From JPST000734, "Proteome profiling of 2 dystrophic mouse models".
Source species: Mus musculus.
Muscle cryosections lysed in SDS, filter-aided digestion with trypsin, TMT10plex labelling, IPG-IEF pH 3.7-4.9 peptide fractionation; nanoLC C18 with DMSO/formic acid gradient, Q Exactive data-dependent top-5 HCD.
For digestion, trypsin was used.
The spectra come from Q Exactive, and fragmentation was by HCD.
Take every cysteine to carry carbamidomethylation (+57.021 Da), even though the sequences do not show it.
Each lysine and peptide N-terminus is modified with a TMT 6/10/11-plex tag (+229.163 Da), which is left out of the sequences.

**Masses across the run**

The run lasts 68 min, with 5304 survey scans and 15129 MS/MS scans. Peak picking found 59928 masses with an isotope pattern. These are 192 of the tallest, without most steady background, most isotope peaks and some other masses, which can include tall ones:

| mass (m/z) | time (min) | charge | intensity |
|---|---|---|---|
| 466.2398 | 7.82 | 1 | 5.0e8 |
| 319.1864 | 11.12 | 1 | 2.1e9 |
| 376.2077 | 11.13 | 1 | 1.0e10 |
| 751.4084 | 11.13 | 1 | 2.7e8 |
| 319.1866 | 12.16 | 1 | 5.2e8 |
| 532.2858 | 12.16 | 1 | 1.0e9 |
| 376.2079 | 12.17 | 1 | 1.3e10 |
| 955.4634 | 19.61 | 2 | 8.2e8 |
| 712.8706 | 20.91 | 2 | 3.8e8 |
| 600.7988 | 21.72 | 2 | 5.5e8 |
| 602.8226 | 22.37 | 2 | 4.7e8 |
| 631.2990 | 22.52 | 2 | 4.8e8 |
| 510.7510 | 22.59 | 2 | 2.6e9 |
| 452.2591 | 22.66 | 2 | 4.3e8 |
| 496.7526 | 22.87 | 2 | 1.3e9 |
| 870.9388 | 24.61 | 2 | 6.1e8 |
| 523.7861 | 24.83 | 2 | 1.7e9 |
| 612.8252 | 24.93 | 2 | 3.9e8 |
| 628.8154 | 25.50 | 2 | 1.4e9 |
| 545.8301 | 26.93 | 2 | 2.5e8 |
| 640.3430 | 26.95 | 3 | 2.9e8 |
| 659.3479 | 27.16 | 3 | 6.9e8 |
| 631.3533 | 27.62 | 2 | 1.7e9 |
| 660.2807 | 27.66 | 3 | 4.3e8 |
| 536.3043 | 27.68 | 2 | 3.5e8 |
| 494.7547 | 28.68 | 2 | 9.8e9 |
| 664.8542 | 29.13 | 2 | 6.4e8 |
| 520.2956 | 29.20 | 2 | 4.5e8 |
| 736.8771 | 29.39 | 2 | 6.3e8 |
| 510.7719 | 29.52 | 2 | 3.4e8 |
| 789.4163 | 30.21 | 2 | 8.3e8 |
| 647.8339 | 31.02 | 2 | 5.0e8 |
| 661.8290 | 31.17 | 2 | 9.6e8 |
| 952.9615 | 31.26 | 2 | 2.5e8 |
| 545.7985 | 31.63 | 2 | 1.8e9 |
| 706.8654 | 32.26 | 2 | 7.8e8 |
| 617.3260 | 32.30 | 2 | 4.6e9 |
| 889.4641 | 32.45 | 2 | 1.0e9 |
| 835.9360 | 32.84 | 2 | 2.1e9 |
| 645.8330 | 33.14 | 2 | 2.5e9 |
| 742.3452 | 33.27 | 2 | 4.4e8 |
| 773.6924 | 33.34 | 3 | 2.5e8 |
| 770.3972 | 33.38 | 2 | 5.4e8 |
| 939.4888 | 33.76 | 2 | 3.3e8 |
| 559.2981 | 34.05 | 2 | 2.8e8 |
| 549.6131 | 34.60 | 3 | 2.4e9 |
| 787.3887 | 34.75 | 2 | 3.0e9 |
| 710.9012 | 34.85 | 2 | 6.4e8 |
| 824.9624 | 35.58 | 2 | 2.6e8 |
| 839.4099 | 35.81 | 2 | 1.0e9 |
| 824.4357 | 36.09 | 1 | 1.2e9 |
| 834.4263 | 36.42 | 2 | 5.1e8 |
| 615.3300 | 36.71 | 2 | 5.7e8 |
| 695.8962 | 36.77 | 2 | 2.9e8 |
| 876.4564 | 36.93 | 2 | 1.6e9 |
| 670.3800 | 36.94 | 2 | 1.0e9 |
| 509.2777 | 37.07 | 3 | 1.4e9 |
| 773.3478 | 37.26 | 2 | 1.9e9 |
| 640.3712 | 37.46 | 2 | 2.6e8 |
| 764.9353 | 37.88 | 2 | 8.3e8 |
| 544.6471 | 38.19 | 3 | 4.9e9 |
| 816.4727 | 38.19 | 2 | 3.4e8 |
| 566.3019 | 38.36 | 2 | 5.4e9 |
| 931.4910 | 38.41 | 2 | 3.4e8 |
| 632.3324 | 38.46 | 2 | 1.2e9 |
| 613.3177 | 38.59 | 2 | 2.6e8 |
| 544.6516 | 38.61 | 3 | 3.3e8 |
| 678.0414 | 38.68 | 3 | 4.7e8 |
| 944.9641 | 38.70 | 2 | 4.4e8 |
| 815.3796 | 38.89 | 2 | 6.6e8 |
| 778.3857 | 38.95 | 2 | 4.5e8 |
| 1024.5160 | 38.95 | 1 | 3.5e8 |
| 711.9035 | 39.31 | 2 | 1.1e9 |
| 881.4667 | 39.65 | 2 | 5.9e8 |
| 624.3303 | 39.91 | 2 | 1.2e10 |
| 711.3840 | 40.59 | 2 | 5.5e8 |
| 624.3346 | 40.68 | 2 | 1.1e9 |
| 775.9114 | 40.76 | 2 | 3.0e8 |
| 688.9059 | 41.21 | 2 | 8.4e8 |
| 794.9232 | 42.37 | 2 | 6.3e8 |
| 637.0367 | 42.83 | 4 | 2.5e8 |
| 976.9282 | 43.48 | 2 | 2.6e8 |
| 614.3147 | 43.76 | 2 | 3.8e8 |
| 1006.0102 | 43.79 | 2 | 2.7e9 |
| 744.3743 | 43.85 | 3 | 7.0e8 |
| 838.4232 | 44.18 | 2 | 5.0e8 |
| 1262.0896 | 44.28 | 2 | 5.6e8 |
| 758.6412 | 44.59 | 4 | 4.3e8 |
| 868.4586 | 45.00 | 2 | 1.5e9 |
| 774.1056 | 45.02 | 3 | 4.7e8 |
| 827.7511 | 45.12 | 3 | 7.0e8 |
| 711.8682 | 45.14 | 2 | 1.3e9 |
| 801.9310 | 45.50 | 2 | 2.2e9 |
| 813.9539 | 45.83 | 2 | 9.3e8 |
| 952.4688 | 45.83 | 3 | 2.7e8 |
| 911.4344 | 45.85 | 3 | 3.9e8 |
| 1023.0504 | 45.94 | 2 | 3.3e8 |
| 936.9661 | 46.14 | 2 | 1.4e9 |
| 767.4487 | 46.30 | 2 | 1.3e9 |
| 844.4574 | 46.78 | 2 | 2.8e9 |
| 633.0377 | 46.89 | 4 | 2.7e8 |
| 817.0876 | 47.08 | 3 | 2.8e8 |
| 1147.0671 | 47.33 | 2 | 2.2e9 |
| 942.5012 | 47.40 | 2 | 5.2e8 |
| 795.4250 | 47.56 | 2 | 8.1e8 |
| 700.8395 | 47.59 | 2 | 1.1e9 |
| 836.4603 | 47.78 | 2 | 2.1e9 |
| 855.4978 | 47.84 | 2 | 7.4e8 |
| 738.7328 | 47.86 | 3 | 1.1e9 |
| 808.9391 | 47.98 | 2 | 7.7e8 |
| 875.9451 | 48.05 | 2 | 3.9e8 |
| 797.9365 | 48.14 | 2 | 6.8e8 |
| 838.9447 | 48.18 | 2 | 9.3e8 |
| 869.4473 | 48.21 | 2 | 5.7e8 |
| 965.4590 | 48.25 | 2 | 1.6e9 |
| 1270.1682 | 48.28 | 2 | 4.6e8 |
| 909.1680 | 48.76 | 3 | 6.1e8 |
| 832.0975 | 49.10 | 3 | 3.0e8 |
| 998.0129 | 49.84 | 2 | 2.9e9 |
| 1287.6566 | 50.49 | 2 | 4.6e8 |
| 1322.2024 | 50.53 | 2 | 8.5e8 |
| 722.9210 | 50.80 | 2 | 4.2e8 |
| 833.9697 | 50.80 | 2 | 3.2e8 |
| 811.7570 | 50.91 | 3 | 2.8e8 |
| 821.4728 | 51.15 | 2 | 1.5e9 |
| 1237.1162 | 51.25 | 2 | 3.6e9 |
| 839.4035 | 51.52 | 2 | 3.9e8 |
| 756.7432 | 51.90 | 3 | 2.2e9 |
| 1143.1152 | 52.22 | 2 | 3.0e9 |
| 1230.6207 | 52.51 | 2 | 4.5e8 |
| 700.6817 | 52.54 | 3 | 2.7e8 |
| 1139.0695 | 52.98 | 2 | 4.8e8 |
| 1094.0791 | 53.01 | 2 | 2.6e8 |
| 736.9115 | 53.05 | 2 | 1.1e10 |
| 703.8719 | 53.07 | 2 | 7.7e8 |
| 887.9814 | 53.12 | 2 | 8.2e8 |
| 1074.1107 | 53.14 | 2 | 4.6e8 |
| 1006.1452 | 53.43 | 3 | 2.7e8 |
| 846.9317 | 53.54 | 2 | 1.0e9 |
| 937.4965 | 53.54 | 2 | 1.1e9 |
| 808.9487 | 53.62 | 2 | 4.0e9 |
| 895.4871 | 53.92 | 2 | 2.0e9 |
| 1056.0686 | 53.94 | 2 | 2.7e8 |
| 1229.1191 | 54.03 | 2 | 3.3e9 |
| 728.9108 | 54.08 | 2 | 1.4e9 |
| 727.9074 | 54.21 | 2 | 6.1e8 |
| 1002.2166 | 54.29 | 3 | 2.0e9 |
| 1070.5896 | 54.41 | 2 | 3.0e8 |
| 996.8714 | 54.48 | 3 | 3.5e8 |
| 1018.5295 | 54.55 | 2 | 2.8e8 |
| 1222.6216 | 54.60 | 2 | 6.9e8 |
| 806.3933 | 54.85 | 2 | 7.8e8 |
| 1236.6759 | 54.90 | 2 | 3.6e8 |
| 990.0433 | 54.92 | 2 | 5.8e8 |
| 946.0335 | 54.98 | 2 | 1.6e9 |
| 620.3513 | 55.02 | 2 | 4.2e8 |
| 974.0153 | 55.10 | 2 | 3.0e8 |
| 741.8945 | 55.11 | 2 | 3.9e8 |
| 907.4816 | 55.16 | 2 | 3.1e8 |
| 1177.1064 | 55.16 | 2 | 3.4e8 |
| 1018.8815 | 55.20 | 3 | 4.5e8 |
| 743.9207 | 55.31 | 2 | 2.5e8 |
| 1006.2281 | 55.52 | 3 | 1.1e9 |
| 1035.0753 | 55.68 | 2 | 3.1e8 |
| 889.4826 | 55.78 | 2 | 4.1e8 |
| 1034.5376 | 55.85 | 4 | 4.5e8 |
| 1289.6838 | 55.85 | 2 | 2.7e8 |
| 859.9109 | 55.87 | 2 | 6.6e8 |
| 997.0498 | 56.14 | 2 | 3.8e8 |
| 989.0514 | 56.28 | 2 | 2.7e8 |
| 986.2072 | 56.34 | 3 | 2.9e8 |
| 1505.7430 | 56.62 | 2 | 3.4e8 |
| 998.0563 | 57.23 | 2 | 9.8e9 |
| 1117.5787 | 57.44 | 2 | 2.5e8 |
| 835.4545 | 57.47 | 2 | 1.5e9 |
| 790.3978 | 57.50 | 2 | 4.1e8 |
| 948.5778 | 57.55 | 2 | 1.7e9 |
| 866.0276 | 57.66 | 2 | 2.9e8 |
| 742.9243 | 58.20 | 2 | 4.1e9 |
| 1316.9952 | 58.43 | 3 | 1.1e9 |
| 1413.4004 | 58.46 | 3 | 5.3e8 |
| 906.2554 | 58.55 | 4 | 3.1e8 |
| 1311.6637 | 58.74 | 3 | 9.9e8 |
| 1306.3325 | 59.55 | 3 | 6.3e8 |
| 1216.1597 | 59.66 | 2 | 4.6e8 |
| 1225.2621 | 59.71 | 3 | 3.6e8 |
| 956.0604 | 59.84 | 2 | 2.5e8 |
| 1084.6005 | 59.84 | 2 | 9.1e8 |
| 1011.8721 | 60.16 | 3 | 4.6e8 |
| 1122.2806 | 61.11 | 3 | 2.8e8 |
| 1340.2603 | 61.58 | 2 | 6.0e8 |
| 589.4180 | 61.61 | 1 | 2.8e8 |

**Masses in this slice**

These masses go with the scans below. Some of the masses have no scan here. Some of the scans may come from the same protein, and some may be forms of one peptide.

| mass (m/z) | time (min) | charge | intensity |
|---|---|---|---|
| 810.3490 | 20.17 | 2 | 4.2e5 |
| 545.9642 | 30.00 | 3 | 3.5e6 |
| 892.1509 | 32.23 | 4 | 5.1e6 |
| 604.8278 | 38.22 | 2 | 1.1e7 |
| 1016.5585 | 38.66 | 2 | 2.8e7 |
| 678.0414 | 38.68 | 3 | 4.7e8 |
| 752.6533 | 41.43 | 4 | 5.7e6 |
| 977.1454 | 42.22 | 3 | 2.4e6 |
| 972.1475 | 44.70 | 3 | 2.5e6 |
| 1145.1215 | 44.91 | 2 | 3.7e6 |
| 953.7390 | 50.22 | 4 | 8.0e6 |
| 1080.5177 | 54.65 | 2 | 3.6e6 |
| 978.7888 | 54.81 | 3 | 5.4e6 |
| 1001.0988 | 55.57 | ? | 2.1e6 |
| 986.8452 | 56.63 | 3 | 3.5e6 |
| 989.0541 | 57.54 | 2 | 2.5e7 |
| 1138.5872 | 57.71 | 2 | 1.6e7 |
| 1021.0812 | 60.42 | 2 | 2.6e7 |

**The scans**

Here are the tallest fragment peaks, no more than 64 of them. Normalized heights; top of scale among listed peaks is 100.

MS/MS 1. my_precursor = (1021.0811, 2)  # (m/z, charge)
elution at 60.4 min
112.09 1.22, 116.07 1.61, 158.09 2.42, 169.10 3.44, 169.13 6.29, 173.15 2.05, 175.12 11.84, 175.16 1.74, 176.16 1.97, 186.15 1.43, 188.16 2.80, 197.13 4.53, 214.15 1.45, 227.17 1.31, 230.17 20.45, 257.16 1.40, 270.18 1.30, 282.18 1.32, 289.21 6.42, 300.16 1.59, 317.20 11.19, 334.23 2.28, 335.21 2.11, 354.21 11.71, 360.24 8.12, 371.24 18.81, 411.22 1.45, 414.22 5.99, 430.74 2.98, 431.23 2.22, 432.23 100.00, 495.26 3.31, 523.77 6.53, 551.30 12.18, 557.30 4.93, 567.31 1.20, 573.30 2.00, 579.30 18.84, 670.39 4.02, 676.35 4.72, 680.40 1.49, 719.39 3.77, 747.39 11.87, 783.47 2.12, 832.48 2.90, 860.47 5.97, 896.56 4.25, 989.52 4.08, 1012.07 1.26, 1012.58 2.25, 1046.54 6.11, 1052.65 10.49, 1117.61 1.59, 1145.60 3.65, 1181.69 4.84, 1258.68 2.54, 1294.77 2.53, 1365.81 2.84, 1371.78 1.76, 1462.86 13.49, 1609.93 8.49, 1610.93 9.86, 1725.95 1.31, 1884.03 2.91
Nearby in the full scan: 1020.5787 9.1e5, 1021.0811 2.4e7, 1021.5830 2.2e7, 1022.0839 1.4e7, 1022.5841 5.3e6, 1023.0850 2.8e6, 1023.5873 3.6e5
Proposed sequence: SDFPAIEGVLLLGEPVR
Conf.: very high
Protein: Haloacid dehalogenase-like hydrolase domain-containing 5 (Hdhd5, Q91WM2)
Peak identities: 175.12 -> y1; 371.24 -> y3; 557.30 -> y5; 670.39 -> y6; 783.47 -> y7; 896.56 -> y8; 1052.65 -> y10; 1181.69 -> y11; 1294.77 -> y12; 1365.81 -> y13; 1462.86 -> y14; 1609.93 -> y15; 317.20 -> b1; 432.23 -> b2; 579.30 -> b3; 676.35 -> b4; 747.39 -> b5; 860.47 -> b6; 989.52 -> b7; 1046.54 -> b8; 1145.60 -> b9; 1258.68 -> b10; 1371.78 -> b11; 158.09 -> y1-17; 257.16 -> y2-17; 354.21 -> y3-17; 414.22 -> b2-18; 289.21 -> a1; 551.30 -> a3; 719.39 -> a5; 832.48 -> a6; 1117.61 -> a9; 1012.07 -> precursor-18^2; 169.10 -> internal PA; 169.13 -> internal PV-28; 197.13 -> internal PV; 227.17 -> internal LL; 270.18 -> internal GVL; 282.18 -> internal PAI; 300.16 -> internal IEG; 411.22 -> internal PAIE; 567.31 -> internal PAIEGV; 112.09 -> imm. R-17; 230.17 -> whole tag; 1012.58 -> precursor-18^2 isotope; 1610.93 -> y15 isotope

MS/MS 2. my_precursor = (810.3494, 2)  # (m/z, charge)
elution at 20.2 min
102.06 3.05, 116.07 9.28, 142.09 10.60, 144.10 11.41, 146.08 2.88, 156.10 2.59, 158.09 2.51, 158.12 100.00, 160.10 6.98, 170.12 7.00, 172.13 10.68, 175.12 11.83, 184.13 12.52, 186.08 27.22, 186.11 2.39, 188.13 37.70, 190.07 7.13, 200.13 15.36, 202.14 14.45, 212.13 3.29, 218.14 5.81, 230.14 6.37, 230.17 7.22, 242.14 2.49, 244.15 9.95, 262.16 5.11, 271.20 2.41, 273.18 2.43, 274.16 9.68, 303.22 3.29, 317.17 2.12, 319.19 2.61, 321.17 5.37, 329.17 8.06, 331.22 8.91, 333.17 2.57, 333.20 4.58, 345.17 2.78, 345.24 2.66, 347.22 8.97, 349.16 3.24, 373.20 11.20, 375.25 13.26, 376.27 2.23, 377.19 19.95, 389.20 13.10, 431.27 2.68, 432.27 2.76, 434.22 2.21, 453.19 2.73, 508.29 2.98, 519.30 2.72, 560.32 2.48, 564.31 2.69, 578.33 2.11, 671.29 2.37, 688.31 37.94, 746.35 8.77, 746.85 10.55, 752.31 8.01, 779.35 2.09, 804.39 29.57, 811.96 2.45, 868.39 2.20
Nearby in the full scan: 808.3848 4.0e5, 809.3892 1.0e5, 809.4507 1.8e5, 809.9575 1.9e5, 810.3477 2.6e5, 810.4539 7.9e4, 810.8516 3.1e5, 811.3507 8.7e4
Proposed sequence: TTSSM(ox)DPSDM(ox)MR
Conf.: low
Runners-up: TTSSM(ox)DPSDMM(ox)R, low
The site of the modification is ambiguous.
Protein: MAP/microtubule affinity-regulating kinase 3 (Mark3, Q03141)
Peak identities, taking the likeliest candidate: 175.12 -> y1; 453.19 -> y3; 752.31 -> y6; 331.22 -> b1; 432.27 -> b2; 519.30 -> b3; 868.39 -> b6; 158.09 -> y1-17; 389.20 -> y3-64; 688.31 -> y6-64; 804.39 -> b6-64; 303.22 -> a1; 230.17 -> whole tag

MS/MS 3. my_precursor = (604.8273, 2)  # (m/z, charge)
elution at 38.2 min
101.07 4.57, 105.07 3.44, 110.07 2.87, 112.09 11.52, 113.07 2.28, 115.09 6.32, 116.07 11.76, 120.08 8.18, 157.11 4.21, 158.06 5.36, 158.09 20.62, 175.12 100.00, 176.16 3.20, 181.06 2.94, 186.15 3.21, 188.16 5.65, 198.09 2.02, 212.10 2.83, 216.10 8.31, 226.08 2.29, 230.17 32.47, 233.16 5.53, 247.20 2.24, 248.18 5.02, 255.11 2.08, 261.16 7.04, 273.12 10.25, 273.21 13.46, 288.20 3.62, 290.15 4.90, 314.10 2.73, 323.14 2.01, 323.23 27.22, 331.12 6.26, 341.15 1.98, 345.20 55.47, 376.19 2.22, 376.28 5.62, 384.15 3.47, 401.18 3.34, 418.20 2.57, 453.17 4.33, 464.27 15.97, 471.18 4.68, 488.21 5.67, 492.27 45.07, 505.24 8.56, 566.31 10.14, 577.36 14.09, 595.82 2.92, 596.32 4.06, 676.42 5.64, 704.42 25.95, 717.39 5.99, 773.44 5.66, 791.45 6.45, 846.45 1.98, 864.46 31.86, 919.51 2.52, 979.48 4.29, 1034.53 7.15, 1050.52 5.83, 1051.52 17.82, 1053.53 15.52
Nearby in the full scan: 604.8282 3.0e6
Proposed sequence: DFLVSQDR
Conf.: very high
Protein: LRP chaperone MESD (Mesd, Q9ERE7)
Peak identities: 175.12 -> y1; 290.15 -> y2; 418.20 -> y3; 505.24 -> y4; 717.39 -> y6; 864.46 -> y7; 345.20 -> b1; 492.27 -> b2; 704.42 -> b4; 791.45 -> b5; 919.51 -> b6; 1034.53 -> b7; 157.11 -> y1-18; 158.09 -> y1-17; 273.12 -> y2-17; 401.18 -> y3-17; 488.21 -> y4-17; 846.45 -> y7-18; 773.44 -> b5-18; 464.27 -> a2; 577.36 -> a3; 676.42 -> a4; 595.82 -> precursor-18^2; 198.09 -> internal SQ-18; 216.10 -> internal SQ; 233.16 -> internal FL-28; 261.16 -> internal FL; 331.12 -> internal SQD; 101.07 -> imm. Q; 112.09 -> imm. R-17; 120.08 -> imm. F; 230.17 -> whole tag; 596.32 -> precursor-18^2 isotope

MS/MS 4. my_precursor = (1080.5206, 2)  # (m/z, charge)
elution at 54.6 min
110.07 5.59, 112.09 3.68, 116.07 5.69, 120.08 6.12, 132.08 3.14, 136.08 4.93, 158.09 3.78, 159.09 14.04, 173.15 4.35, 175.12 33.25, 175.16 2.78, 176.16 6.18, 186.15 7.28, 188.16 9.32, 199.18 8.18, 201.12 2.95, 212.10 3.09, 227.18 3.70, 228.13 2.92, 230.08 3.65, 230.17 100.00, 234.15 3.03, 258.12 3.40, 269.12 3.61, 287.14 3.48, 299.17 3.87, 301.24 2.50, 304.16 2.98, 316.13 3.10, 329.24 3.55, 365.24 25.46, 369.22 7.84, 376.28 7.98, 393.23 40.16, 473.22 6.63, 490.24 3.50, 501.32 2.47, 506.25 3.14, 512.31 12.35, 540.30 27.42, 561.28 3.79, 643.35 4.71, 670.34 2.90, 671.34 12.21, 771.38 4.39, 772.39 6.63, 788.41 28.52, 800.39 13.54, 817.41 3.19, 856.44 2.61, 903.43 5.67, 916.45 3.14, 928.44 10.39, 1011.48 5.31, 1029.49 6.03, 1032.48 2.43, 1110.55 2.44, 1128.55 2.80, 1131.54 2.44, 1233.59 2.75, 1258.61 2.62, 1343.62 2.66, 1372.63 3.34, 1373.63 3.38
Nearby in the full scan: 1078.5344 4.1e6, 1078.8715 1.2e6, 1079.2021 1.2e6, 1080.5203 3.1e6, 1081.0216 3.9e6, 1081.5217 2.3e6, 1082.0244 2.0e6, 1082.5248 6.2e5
Proposed sequence: YFMEQTVEDNLAWER
Conf.: very high
Protein: Myomesin 2 (Myom2, Q14BI5)
Peak identities: 175.12 -> y1; 304.16 -> y2; 490.24 -> y3; 561.28 -> y4; 788.41 -> y6; 903.43 -> y7; 1032.48 -> y8; 1131.54 -> y9; 393.23 -> b1; 540.30 -> b2; 671.34 -> b3; 800.39 -> b4; 928.44 -> b5; 1029.49 -> b6; 1128.55 -> b7; 1372.63 -> b9; 158.09 -> y1-17; 287.14 -> y2-17; 473.22 -> y3-17; 771.38 -> y6-17; 1343.62 -> y11-17; 1011.48 -> b6-18; 1110.55 -> b7-18; 365.24 -> a1; 512.31 -> a2; 643.35 -> a3; 772.39 -> a4; 201.12 -> internal TV; 228.13 -> internal NL; 230.08 -> internal DN; 258.12 -> internal AW; 299.17 -> internal NLA; 316.13 -> internal WE; 112.09 -> imm. R-17; 120.08 -> imm. F; 136.08 -> imm. Y; 159.09 -> imm. W; 230.17 -> whole tag; 1373.63 -> b9 isotope

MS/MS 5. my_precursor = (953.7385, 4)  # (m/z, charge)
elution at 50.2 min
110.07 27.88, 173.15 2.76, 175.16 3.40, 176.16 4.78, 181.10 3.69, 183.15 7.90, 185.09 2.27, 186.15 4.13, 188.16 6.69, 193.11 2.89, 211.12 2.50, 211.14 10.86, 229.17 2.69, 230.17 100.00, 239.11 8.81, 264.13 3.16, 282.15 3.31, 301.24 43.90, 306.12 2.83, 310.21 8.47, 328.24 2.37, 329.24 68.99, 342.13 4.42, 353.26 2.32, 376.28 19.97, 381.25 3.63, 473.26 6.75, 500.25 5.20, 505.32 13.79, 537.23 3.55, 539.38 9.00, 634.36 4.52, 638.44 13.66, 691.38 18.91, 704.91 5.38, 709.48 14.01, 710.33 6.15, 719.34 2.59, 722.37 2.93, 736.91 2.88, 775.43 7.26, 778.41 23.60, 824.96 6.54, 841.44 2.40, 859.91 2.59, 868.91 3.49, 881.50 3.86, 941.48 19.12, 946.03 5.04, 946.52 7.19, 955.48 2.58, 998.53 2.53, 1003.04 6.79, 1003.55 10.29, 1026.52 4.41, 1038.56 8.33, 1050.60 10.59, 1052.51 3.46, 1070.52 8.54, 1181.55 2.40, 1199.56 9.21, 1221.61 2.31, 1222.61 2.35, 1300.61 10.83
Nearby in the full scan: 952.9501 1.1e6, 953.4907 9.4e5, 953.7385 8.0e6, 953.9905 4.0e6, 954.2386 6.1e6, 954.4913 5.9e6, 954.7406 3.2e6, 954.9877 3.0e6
Proposed sequence: VPLVAPEDLRDDVIENAPTTHTEEYSGEEK
Conf.: very high
Protein: Protein arginine N-methyltransferase 5 (Prmt5, A0A0R4J049)
Peak identities: 376.28 -> y1; 505.32 -> y2; 634.36 -> y3; 691.38 -> y4; 778.41 -> y5; 941.48 -> y6; 1070.52 -> y7; 1199.56 -> y8; 1300.61 -> y9; 719.34 -> y10^2; 868.91 -> y13^2; 329.24 -> b1; 539.38 -> b3; 638.44 -> b4; 709.48 -> b5; 1050.60 -> b8; 775.43 -> b12^2; 824.96 -> b13^2; 881.50 -> b14^2; 946.03 -> b15^2; 1003.04 -> b16^2; 1038.56 -> b17^2; 1052.51 -> y7-18; 1181.55 -> y8-18; 710.33 -> y10-18^2; 859.91 -> y13-18^2; 301.24 -> a1; 183.15 -> internal PL-28; 211.12 -> internal TH-28; 211.14 -> internal PL; 239.11 -> internal TH; 310.21 -> internal PLV; 342.13 -> internal PED; 381.25 -> internal PLVA; 500.25 -> internal DLRD; 110.07 -> imm. H; 230.17 -> whole tag; 946.52 -> b15^2 isotope; 1003.55 -> b16^2 isotope

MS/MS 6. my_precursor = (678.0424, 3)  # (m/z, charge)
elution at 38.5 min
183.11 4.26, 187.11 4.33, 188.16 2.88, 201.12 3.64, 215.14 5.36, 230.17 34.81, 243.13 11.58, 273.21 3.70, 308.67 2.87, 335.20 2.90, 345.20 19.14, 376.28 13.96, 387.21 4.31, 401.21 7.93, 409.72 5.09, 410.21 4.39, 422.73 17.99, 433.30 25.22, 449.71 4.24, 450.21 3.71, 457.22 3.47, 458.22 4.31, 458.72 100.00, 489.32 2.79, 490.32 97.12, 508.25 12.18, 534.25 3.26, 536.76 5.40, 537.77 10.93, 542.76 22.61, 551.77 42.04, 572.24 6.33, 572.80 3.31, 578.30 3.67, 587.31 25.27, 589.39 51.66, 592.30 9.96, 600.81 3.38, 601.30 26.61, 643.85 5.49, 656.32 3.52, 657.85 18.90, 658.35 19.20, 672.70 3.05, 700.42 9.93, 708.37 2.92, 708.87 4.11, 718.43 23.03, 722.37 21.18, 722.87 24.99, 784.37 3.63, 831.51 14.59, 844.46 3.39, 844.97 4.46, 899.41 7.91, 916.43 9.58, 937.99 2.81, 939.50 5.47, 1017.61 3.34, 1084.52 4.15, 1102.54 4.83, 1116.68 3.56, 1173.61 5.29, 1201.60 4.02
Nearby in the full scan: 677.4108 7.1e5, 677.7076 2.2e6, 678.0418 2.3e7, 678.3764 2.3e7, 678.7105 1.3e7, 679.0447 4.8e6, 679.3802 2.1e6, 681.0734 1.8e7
Proposed sequence: DDRGQDVSVLEVGGK
Conf.: very high
Protein: Myomesin 2 (Myom2, Q14BI5)
Peak identities: 376.28 -> y1; 433.30 -> y2; 490.32 -> y3; 589.39 -> y4; 718.43 -> y5; 831.51 -> y6; 1017.61 -> y8; 1116.68 -> y9; 844.46 -> y14^2; 345.20 -> b1; 308.67 -> b3^2; 401.21 -> b5^2; 916.43 -> b6; 458.72 -> b6^2; 508.25 -> b7^2; 1102.54 -> b8; 551.77 -> b8^2; 1201.60 -> b9; 601.30 -> b9^2; 657.85 -> b10^2; 722.37 -> b11^2; 700.42 -> y5-18; 656.32 -> b4-17; 784.37 -> b5-17; 899.41 -> b6-17; 449.71 -> b6-18^2; 450.21 -> b6-17^2; 1084.52 -> b8-18; 542.76 -> b8-18^2; 592.30 -> b9-18^2; 1173.61 -> a9; 187.11 -> internal VS; 215.14 -> internal LE-28; 243.13 -> internal LE; 457.22 -> internal DRGQ; 230.17 -> whole tag; 658.35 -> b10^2 isotope; 722.87 -> b11^2 isotope; 844.97 -> y14^2 isotope

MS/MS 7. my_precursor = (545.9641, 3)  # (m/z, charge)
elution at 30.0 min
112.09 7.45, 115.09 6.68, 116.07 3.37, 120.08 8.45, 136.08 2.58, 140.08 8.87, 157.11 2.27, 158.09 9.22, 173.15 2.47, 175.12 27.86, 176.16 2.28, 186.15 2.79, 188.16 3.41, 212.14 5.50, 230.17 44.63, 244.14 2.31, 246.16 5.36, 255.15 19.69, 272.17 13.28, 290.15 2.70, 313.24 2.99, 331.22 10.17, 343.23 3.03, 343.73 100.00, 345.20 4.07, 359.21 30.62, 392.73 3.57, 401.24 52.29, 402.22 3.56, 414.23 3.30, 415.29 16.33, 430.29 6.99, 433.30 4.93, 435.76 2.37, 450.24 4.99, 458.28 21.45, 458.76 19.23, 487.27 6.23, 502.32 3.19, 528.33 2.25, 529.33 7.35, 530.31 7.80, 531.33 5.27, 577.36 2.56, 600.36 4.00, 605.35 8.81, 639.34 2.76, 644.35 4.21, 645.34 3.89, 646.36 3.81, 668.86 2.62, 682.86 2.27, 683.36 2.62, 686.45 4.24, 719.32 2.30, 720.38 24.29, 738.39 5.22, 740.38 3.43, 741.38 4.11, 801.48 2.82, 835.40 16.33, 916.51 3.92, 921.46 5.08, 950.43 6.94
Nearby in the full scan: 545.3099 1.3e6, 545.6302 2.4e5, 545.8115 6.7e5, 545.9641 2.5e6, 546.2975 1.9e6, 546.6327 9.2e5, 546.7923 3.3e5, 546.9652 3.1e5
Proposed sequence: EVFDN(deam)DGKPR
Conf.: very high
Protein: Protein phosphatase 3 catalytic subunit alpha (Ppp3ca, P63328)
Peak identities: 175.12 -> y1; 272.17 -> y2; 686.45 -> y4; 343.73 -> y4^2; 801.48 -> y5; 401.24 -> y5^2; 916.51 -> y6; 458.76 -> y6^2; 639.34 -> y9^2; 359.21 -> b1; 458.28 -> b2; 605.35 -> b3; 720.38 -> b4; 835.40 -> b5; 950.43 -> b6; 682.86 -> b8^2; 157.11 -> y1-18; 158.09 -> y1-17; 255.15 -> y2-17; 392.73 -> y5-17^2; 450.24 -> y6-17^2; 331.22 -> a1; 430.29 -> a2; 577.36 -> a3; 415.29 -> internal GK; 530.31 -> internal DGK; 645.34 -> internal N(deam)DGK; 112.09 -> imm. R-17; 120.08 -> imm. F; 230.17 -> whole tag; 683.36 -> b8^2 isotope

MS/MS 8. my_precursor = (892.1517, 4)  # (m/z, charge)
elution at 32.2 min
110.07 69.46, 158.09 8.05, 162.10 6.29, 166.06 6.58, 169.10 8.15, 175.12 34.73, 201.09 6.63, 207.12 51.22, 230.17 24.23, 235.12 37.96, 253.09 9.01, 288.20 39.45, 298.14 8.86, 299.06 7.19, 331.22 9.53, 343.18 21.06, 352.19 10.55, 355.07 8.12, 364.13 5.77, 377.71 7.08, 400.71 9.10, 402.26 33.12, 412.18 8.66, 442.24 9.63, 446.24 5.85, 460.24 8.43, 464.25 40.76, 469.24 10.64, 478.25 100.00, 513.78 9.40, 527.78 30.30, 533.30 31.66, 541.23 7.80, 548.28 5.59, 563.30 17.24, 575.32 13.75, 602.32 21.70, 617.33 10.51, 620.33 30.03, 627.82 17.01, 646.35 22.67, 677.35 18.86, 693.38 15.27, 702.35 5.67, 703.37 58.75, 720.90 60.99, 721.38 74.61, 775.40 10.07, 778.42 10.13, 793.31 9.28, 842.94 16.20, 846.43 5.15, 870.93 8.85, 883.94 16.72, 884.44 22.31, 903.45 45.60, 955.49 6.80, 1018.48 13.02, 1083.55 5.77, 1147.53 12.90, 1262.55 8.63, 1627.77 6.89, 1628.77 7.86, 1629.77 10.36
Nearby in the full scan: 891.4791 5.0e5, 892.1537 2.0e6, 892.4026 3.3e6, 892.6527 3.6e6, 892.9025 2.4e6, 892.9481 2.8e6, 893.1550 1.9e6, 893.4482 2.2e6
Proposed sequence: TAMSTPHVAEPAENEHDEQDEN(deam)GAEASAELR
Conf.: very high
Protein: Moesin (Msn, P26041)
Peak identities: 175.12 -> y1; 288.20 -> y2; 575.32 -> y5; 646.35 -> y6; 775.40 -> y7; 846.43 -> y8; 903.45 -> y9; 1018.48 -> y10; 1147.53 -> y11; 1262.55 -> y12; 331.22 -> b1; 402.26 -> b2; 533.30 -> b3; 620.33 -> b4; 721.38 -> b5; 955.49 -> b7; 478.25 -> b7^2; 527.78 -> b8^2; 563.30 -> b9^2; 627.82 -> b10^2; 158.09 -> y1-17; 602.32 -> b4-18; 703.37 -> b5-18; 469.24 -> b7-18^2; 693.38 -> a5; 169.10 -> internal PA; 201.09 -> internal AE; 207.12 -> internal PH-28; 235.12 -> internal PH; 253.09 -> internal HD; 298.14 -> internal AEP; 412.18 -> internal PAEN; 541.23 -> internal PAENE; 110.07 -> imm. H; 230.17 -> whole tag

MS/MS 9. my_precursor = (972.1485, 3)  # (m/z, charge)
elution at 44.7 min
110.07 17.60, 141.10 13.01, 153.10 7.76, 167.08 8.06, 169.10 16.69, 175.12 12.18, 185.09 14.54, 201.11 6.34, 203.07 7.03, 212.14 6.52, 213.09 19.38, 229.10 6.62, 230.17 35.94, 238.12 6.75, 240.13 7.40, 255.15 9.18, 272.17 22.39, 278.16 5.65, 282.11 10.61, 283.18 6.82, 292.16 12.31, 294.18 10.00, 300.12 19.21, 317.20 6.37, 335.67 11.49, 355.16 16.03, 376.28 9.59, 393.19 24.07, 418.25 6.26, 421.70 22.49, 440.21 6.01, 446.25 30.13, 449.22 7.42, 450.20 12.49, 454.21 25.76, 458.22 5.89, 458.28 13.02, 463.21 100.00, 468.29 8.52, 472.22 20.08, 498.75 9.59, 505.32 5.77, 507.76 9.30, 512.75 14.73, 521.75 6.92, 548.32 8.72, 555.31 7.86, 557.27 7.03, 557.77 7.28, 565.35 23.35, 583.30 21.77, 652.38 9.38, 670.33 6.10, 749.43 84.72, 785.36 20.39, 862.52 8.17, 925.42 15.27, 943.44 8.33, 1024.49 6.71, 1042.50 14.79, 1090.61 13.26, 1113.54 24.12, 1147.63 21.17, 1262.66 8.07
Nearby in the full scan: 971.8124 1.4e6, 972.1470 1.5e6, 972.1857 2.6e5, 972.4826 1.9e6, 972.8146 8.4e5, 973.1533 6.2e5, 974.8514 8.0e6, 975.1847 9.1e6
Proposed sequence: SEHSN(deam)GTVAPDSPAADGPMLPSPPVPR as its M+1 isotope
Conf.: high
Protein: Junctophilin-2 (Jph2, Q9ET78)
Peak identities: 175.12 -> y1; 272.17 -> y2; 468.29 -> y4; 565.35 -> y5; 283.18 -> y5^2; 652.38 -> y6; 749.43 -> y7; 862.52 -> y8; 1090.61 -> y10; 1147.63 -> y11; 1262.66 -> y12; 317.20 -> b1; 446.25 -> b2; 583.30 -> b3; 292.16 -> b3^2; 670.33 -> b4; 335.67 -> b4^2; 785.36 -> b5; 393.19 -> b5^2; 421.70 -> b6^2; 943.44 -> b7; 472.22 -> b7^2; 1042.50 -> b8; 521.75 -> b8^2; 1113.54 -> b9; 557.27 -> b9^2; 255.15 -> y2-17; 548.32 -> y5-17; 925.42 -> b7-18; 463.21 -> b7-18^2; 1024.49 -> b8-18; 512.75 -> b8-18^2; 418.25 -> a2; 555.31 -> a3; 141.10 -> internal AP-28; 167.08 -> internal SP-18; 169.10 -> internal AP; 185.09 -> internal SP; 201.11 -> internal PM-28; 203.07 -> internal SN(deam); 213.09 -> internal PD; 229.10 -> internal PM; 240.13 -> internal PAA; 282.11 -> internal PDS-18; 294.18 -> internal PPV; 300.12 -> internal PDS; 355.16 -> internal PAAD; 110.07 -> imm. H; 230.17 -> whole tag; 557.77 -> b9^2 isotope

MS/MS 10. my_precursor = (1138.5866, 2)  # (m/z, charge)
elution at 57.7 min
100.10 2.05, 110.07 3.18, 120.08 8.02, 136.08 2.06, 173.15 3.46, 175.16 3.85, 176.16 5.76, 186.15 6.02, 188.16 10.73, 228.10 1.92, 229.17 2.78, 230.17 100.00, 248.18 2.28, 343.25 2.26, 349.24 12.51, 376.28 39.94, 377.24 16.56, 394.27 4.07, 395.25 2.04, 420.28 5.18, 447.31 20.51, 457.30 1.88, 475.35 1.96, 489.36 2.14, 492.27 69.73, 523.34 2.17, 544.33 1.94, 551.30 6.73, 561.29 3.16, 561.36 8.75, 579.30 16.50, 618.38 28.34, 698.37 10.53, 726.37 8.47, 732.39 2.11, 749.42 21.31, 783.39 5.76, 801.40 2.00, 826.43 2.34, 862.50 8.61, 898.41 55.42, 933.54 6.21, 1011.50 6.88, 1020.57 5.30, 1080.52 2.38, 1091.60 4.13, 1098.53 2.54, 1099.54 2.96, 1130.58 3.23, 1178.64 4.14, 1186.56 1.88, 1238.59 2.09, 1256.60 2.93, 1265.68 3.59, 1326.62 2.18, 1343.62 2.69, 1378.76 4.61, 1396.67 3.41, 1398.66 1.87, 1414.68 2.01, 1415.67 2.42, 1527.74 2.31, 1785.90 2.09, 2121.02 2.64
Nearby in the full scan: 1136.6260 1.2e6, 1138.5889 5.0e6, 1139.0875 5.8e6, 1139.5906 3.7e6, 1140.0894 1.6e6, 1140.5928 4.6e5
Proposed sequence: FDSFGDLSSASAIMGNAK
Conf.: very high
Protein: Hemoglobin subunit beta-1 (Hbb-b1, P02088) (or a close relative)
Peak identities: 376.28 -> y1; 447.31 -> y2; 561.36 -> y3; 618.38 -> y4; 749.42 -> y5; 862.50 -> y6; 933.54 -> y7; 1020.57 -> y8; 1091.60 -> y9; 1178.64 -> y10; 1265.68 -> y11; 1378.76 -> y12; 377.24 -> b1; 492.27 -> b2; 579.30 -> b3; 726.37 -> b4; 783.39 -> b5; 898.41 -> b6; 1011.50 -> b7; 1098.53 -> b8; 1256.60 -> b10; 1343.62 -> b11; 1414.68 -> b12; 1527.74 -> b13; 544.33 -> y3-17; 732.39 -> y5-17; 561.29 -> b3-18; 1080.52 -> b8-18; 1238.59 -> b10-18; 1396.67 -> b12-18; 349.24 -> a1; 551.30 -> a3; 698.37 -> a4; 120.08 -> imm. F; 230.17 -> whole tag; 1099.54 -> b8 isotope; 1415.67 -> b12 isotope

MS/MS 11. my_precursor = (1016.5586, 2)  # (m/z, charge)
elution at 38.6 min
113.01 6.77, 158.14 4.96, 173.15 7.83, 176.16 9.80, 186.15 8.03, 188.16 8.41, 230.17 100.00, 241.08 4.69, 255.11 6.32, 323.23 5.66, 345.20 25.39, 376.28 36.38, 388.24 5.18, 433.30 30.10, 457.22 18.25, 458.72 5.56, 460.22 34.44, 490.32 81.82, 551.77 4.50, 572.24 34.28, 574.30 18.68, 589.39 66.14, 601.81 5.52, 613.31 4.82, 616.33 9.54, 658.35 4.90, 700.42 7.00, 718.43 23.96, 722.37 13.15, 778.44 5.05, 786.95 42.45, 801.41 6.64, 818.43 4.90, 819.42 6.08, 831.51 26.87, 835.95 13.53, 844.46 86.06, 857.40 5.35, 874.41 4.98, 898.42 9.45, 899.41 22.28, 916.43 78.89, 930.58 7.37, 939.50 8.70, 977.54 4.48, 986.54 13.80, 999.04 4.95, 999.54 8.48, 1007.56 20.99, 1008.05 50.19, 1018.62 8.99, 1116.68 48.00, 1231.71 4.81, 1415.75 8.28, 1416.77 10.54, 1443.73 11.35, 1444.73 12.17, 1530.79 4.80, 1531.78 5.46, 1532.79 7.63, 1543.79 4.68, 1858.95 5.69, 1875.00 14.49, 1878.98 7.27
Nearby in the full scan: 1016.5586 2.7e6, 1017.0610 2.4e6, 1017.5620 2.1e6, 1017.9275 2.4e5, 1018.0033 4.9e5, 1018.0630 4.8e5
Same neutral mass as scan 6, in a different charge state and at about the same time. The peaks in common include scan 6's y1, y2, y3, y4, y5, y6, y9 and y14^2.
Proposed sequence: DDRGQDVSVLEVGGK
Conf.: very high
Protein: Myomesin 2 (Myom2, Q14BI5)
Peak identities: 376.28 -> y1; 433.30 -> y2; 490.32 -> y3; 589.39 -> y4; 718.43 -> y5; 831.51 -> y6; 930.58 -> y7; 1116.68 -> y9; 1231.71 -> y10; 786.95 -> y13^2; 844.46 -> y14^2; 345.20 -> b1; 460.22 -> b2; 616.33 -> b3; 801.41 -> b5; 916.43 -> b6; 551.77 -> b8^2; 1443.73 -> b11; 722.37 -> b11^2; 700.42 -> y5-18; 778.44 -> y13-17^2; 835.95 -> y14-17^2; 898.42 -> b6-18; 899.41 -> b6-17; 1007.56 -> precursor-18^2; 1008.05 -> precursor-17^2; 457.22 -> internal DRGQ; 230.17 -> whole tag; 1444.73 -> b11 isotope

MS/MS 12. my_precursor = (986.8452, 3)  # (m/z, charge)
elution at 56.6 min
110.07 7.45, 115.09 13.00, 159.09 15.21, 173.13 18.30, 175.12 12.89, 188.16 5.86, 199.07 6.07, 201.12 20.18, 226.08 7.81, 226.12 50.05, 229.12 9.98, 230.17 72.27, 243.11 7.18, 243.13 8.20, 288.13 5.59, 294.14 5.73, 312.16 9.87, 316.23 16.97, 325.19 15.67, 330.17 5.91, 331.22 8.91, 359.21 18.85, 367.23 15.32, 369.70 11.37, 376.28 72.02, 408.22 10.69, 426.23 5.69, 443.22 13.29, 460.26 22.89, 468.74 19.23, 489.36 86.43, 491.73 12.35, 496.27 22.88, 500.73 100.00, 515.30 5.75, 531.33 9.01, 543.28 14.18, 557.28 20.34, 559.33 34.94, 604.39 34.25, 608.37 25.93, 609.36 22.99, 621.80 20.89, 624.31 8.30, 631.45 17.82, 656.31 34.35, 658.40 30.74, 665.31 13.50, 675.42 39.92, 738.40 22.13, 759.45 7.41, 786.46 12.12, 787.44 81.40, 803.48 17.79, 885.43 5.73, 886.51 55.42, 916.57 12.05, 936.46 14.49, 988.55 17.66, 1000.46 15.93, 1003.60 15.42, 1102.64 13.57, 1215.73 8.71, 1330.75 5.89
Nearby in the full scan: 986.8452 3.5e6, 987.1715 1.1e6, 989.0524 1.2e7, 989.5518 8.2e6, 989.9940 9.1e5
Proposed sequence: HELEM(ox)DLESLEAANQSLQADLK
Conf.: very high
Protein: Unconventional myosin-XVIIIa (Myo18a, Q9JMH9)
Peak identities: 376.28 -> y1; 489.36 -> y2; 604.39 -> y3; 675.42 -> y4; 803.48 -> y5; 916.57 -> y6; 1003.60 -> y7; 367.23 -> b1; 496.27 -> b2; 609.36 -> b3; 738.40 -> b4; 369.70 -> b4^2; 885.43 -> b5; 443.22 -> b5^2; 1000.46 -> b6; 500.73 -> b6^2; 557.28 -> b7^2; 621.80 -> b8^2; 665.31 -> b9^2; 658.40 -> y4-17; 786.46 -> y5-17; 936.46 -> b6-64; 491.73 -> b6-18^2; 656.31 -> b9-18^2; 173.13 -> internal SL-28; 201.12 -> internal SL; 229.12 -> internal DL; 243.11 -> internal NQ; 243.13 -> internal EL; 312.16 -> internal LES-18; 330.17 -> internal LES; 110.07 -> imm. H; 230.17 -> whole tag
Likely interfering peptide: ETVVEVPQVTWEDIGGLEDVKR, 3+, precursor 986.21. Ions: 175.12 -> y1; 460.26 -> b2; 559.33 -> b3; 631.45 -> y3; 787.44 -> b5; 886.51 -> b6; 1102.64 -> y8; 1215.73 -> y9; 1330.75 -> y10

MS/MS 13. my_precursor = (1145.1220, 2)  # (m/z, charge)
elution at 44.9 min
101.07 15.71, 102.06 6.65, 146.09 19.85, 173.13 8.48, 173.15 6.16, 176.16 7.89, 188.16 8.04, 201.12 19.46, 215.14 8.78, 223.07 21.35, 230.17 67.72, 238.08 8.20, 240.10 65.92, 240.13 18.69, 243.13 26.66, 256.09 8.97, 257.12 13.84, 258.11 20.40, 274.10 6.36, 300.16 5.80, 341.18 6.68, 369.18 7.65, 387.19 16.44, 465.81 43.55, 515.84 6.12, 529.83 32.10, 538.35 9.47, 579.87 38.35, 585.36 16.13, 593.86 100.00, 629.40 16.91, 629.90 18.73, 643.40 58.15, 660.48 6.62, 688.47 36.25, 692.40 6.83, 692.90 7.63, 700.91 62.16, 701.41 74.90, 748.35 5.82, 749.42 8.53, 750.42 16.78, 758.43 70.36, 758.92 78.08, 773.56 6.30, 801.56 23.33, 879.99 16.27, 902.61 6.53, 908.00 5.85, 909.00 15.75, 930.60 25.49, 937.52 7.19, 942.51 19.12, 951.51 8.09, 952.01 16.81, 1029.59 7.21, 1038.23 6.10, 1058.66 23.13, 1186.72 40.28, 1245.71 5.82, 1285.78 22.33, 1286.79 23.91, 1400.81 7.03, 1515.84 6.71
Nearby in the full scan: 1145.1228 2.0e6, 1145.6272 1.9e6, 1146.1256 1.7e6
Proposed sequence: no confident match

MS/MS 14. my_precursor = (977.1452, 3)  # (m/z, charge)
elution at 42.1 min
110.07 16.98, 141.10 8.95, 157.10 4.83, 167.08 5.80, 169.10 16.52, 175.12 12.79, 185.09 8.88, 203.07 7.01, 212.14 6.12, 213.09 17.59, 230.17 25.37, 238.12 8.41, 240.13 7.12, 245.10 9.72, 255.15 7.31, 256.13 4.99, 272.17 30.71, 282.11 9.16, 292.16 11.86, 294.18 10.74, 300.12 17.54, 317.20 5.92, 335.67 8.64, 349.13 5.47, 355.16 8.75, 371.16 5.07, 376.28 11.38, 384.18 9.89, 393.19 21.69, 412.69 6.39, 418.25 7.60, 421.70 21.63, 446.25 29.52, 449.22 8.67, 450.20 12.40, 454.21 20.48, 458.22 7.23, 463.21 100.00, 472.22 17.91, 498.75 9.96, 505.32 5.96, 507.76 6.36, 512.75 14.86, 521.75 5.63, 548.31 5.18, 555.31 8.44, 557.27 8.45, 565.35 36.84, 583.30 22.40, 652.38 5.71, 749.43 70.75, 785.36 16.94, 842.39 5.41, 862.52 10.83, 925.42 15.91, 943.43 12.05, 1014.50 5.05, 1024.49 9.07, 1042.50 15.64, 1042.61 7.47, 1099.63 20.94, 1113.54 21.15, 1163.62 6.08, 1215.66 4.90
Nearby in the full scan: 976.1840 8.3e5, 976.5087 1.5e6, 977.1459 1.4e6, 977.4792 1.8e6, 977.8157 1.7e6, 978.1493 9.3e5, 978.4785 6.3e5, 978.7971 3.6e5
Proposed sequence: SEHSN(deam)GTVAPDSPAADGPM(ox)LPSPPVPR
Conf.: high
Runners-up: SEHSN(deam)GTVAPDSPAADGP(ox)MLPSPPVPR, very low
The site of the modification is ambiguous.
Protein: Junctophilin-2 (Jph2, Q9ET78)
Peak identities, taking the likeliest candidate: 175.12 -> y1; 272.17 -> y2; 565.35 -> y5; 652.38 -> y6; 749.43 -> y7; 862.52 -> y8; 1163.62 -> y11; 317.20 -> b1; 446.25 -> b2; 583.30 -> b3; 292.16 -> b3^2; 335.67 -> b4^2; 785.36 -> b5; 393.19 -> b5^2; 842.39 -> b6; 421.70 -> b6^2; 943.43 -> b7; 472.22 -> b7^2; 1042.50 -> b8; 521.75 -> b8^2; 1113.54 -> b9; 557.27 -> b9^2; 255.15 -> y2-17; 1042.61 -> y10-64; 1099.63 -> y11-64; 384.18 -> b5-18^2; 412.69 -> b6-18^2; 925.42 -> b7-18; 463.21 -> b7-18^2; 1024.49 -> b8-18; 512.75 -> b8-18^2; 418.25 -> a2; 555.31 -> a3; 1014.50 -> a8; 141.10 -> internal AP-28; 157.10 -> internal SP-28; 167.08 -> internal SP-18; 169.10 -> internal AP; 185.09 -> internal SP; 203.07 -> internal SN(deam); 213.09 -> internal PD; 238.12 -> internal SPA-18; 240.13 -> internal PAA; 245.10 -> internal PM(ox); 256.13 -> internal SPA; 282.11 -> internal PDS-18; 294.18 -> internal PPV; 300.12 -> internal PDS; 355.16 -> internal PAAD; 371.16 -> internal APDS; 110.07 -> imm. H; 230.17 -> whole tag

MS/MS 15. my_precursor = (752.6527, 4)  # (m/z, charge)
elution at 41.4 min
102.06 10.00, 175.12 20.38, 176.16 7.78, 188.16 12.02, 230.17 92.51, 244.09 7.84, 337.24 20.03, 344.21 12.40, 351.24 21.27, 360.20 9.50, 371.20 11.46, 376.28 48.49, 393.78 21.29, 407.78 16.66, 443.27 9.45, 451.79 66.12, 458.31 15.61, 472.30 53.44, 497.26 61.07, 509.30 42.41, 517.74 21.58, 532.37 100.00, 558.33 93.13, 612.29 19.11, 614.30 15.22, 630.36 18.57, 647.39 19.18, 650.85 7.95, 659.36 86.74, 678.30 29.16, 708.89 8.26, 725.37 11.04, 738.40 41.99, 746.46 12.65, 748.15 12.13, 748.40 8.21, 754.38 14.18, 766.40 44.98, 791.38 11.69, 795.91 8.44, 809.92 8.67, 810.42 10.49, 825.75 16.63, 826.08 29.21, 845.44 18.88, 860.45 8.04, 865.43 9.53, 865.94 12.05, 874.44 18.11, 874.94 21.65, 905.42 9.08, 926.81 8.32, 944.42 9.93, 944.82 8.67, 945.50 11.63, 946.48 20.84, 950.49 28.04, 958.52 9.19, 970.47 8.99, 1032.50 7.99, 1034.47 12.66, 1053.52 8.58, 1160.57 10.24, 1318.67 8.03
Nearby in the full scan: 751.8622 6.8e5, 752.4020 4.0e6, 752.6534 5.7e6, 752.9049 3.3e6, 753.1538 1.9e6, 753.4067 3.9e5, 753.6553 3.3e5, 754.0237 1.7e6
Proposed sequence: NKLEGDSDVDSELEDRVDGVK as its M+1 isotope
Conf.: very high
Protein: Unconventional myosin-XVIIIa (Myo18a, Q9JMH9)
Peak identities: 376.28 -> y1; 532.37 -> y3; 647.39 -> y4; 746.46 -> y5; 451.79 -> y6^2; 509.30 -> y7^2; 630.36 -> y9^2; 738.40 -> y11^2; 795.91 -> y12^2; 845.44 -> y13^2; 946.48 -> y15^2; 1032.50 -> y17^2; 344.21 -> b1; 351.24 -> b2^2; 407.78 -> b3^2; 472.30 -> b4^2; 558.33 -> b6^2; 659.36 -> b8^2; 708.89 -> b9^2; 766.40 -> b10^2; 809.92 -> b11^2; 874.44 -> b12^2; 754.38 -> b16^3; 825.75 -> b18^3; 443.27 -> y6-17^2; 865.43 -> b12-18^2; 748.15 -> precursor-17^4; 371.20 -> internal DRV; 102.06 -> imm. E; 230.17 -> whole tag; 748.40 -> precursor-17^4 isotope; 810.42 -> b11^2 isotope; 826.08 -> b18^3 isotope; 865.94 -> b12-18^2 isotope; 874.94 -> b12^2 isotope

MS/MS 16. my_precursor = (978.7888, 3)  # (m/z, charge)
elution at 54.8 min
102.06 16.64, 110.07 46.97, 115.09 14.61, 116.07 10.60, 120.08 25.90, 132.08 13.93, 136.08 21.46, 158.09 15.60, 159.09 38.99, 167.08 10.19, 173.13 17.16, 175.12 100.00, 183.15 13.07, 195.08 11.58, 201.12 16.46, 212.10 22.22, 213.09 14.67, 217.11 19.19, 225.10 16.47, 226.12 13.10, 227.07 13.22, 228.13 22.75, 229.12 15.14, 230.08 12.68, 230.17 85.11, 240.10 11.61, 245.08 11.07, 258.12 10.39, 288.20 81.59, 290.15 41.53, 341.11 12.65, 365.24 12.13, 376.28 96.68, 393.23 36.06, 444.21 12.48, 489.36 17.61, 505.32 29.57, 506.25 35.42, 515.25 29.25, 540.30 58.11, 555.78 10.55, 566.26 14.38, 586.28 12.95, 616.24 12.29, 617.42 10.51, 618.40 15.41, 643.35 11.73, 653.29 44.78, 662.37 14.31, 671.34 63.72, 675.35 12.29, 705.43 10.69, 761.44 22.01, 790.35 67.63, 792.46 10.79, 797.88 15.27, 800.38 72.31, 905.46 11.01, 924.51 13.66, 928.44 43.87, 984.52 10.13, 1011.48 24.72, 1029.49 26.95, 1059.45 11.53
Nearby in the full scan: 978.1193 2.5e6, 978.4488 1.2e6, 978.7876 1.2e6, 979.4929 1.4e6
Proposed sequence: YFMEQTVEDN(deam)LAWERHSFEDR as its M+2 isotope
Conf.: high
Runners-up: YFMEQTVEDNLAWERHSFEDR as its M+3 isotope, very low
The extra dalton could be deamidation or an isotope peak.
Protein: Myomesin 2 (Myom2, Q14BI5)
Peak identities, taking the likeliest candidate: 175.12 -> y1; 290.15 -> y2; 566.26 -> y4; 653.29 -> y5; 790.35 -> y6; 393.23 -> b1; 540.30 -> b2; 671.34 -> b3; 800.38 -> b4; 928.44 -> b5; 1029.49 -> b6; 158.09 -> y1-17; 1011.48 -> b6-18; 365.24 -> a1; 643.35 -> a3; 173.13 -> internal TV-28; 201.12 -> internal TV; 225.10 -> internal HS; 227.07 -> internal ED-18; 229.12 -> internal VE; 245.08 -> internal ED; 258.12 -> internal AW; 102.06 -> imm. E; 110.07 -> imm. H; 120.08 -> imm. F; 136.08 -> imm. Y; 159.09 -> imm. W; 230.17 -> whole tag

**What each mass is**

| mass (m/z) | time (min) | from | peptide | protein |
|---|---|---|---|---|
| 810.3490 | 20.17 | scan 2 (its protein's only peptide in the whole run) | TTSSM(ox)DPSDM(ox)MR (site uncertain) | Mark3 (rests on one peptide) |
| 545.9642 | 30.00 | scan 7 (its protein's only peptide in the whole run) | EVFDN(deam)DGKPR | Ppp3ca (rests on one peptide) |
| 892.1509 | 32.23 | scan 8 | TAMSTPHVAEPAENEHDEQDEN(deam)GAEASAELR | Msn |
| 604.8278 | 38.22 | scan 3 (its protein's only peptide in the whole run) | DFLVSQDR | Mesd (rests on one peptide) |
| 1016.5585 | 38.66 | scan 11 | DDRGQDVSVLEVGGK | Myom2 |
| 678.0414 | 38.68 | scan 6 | DDRGQDVSVLEVGGK | Myom2 |
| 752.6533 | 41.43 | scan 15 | NKLEGDSDVDSELEDRVDGVK as its M+1 isotope | Myo18a |
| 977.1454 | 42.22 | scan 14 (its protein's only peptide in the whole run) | SEHSN(deam)GTVAPDSPAADGPM(ox)LPSPPVPR (site uncertain) | Jph2 (rests on one peptide) |
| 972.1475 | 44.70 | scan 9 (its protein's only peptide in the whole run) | SEHSN(deam)GTVAPDSPAADGPMLPSPPVPR as its M+1 isotope | Jph2 (rests on one peptide) |
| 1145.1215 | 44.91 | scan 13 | unknown | - |
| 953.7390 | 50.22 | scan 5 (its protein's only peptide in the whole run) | VPLVAPEDLRDDVIENAPTTHTEEYSGEEK | Prmt5 (rests on one peptide) |
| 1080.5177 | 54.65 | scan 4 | YFMEQTVEDNLAWER | Myom2 |
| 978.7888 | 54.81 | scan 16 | YFMEQTVEDN(deam)LAWERHSFEDR as its M+2 isotope | Myom2 |
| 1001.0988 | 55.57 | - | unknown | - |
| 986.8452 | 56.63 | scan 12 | HELEM(ox)DLESLEAANQSLQADLK | Myo18a |
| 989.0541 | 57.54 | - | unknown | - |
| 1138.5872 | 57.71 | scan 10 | FDSFGDLSSASAIMGNAK | Hbb-b1 (or a close relative) |
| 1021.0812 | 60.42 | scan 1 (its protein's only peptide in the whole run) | SDFPAIEGVLLLGEPVR | Hdhd5 (rests on one peptide) |

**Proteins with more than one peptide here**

- Scans 4, 6, 11 and 16: 3 peptides of Myomesin 2 (Myom2, Q14BI5). These scans cover residues 129-149 and 1204-1218 of its 1463 residues.
- Scans 12 and 15: 2 peptides of Unconventional myosin-XVIIIa (Myo18a, Q9JMH9). These scans cover residues 1898-1919 and 1960-1980 of its 2050 residues.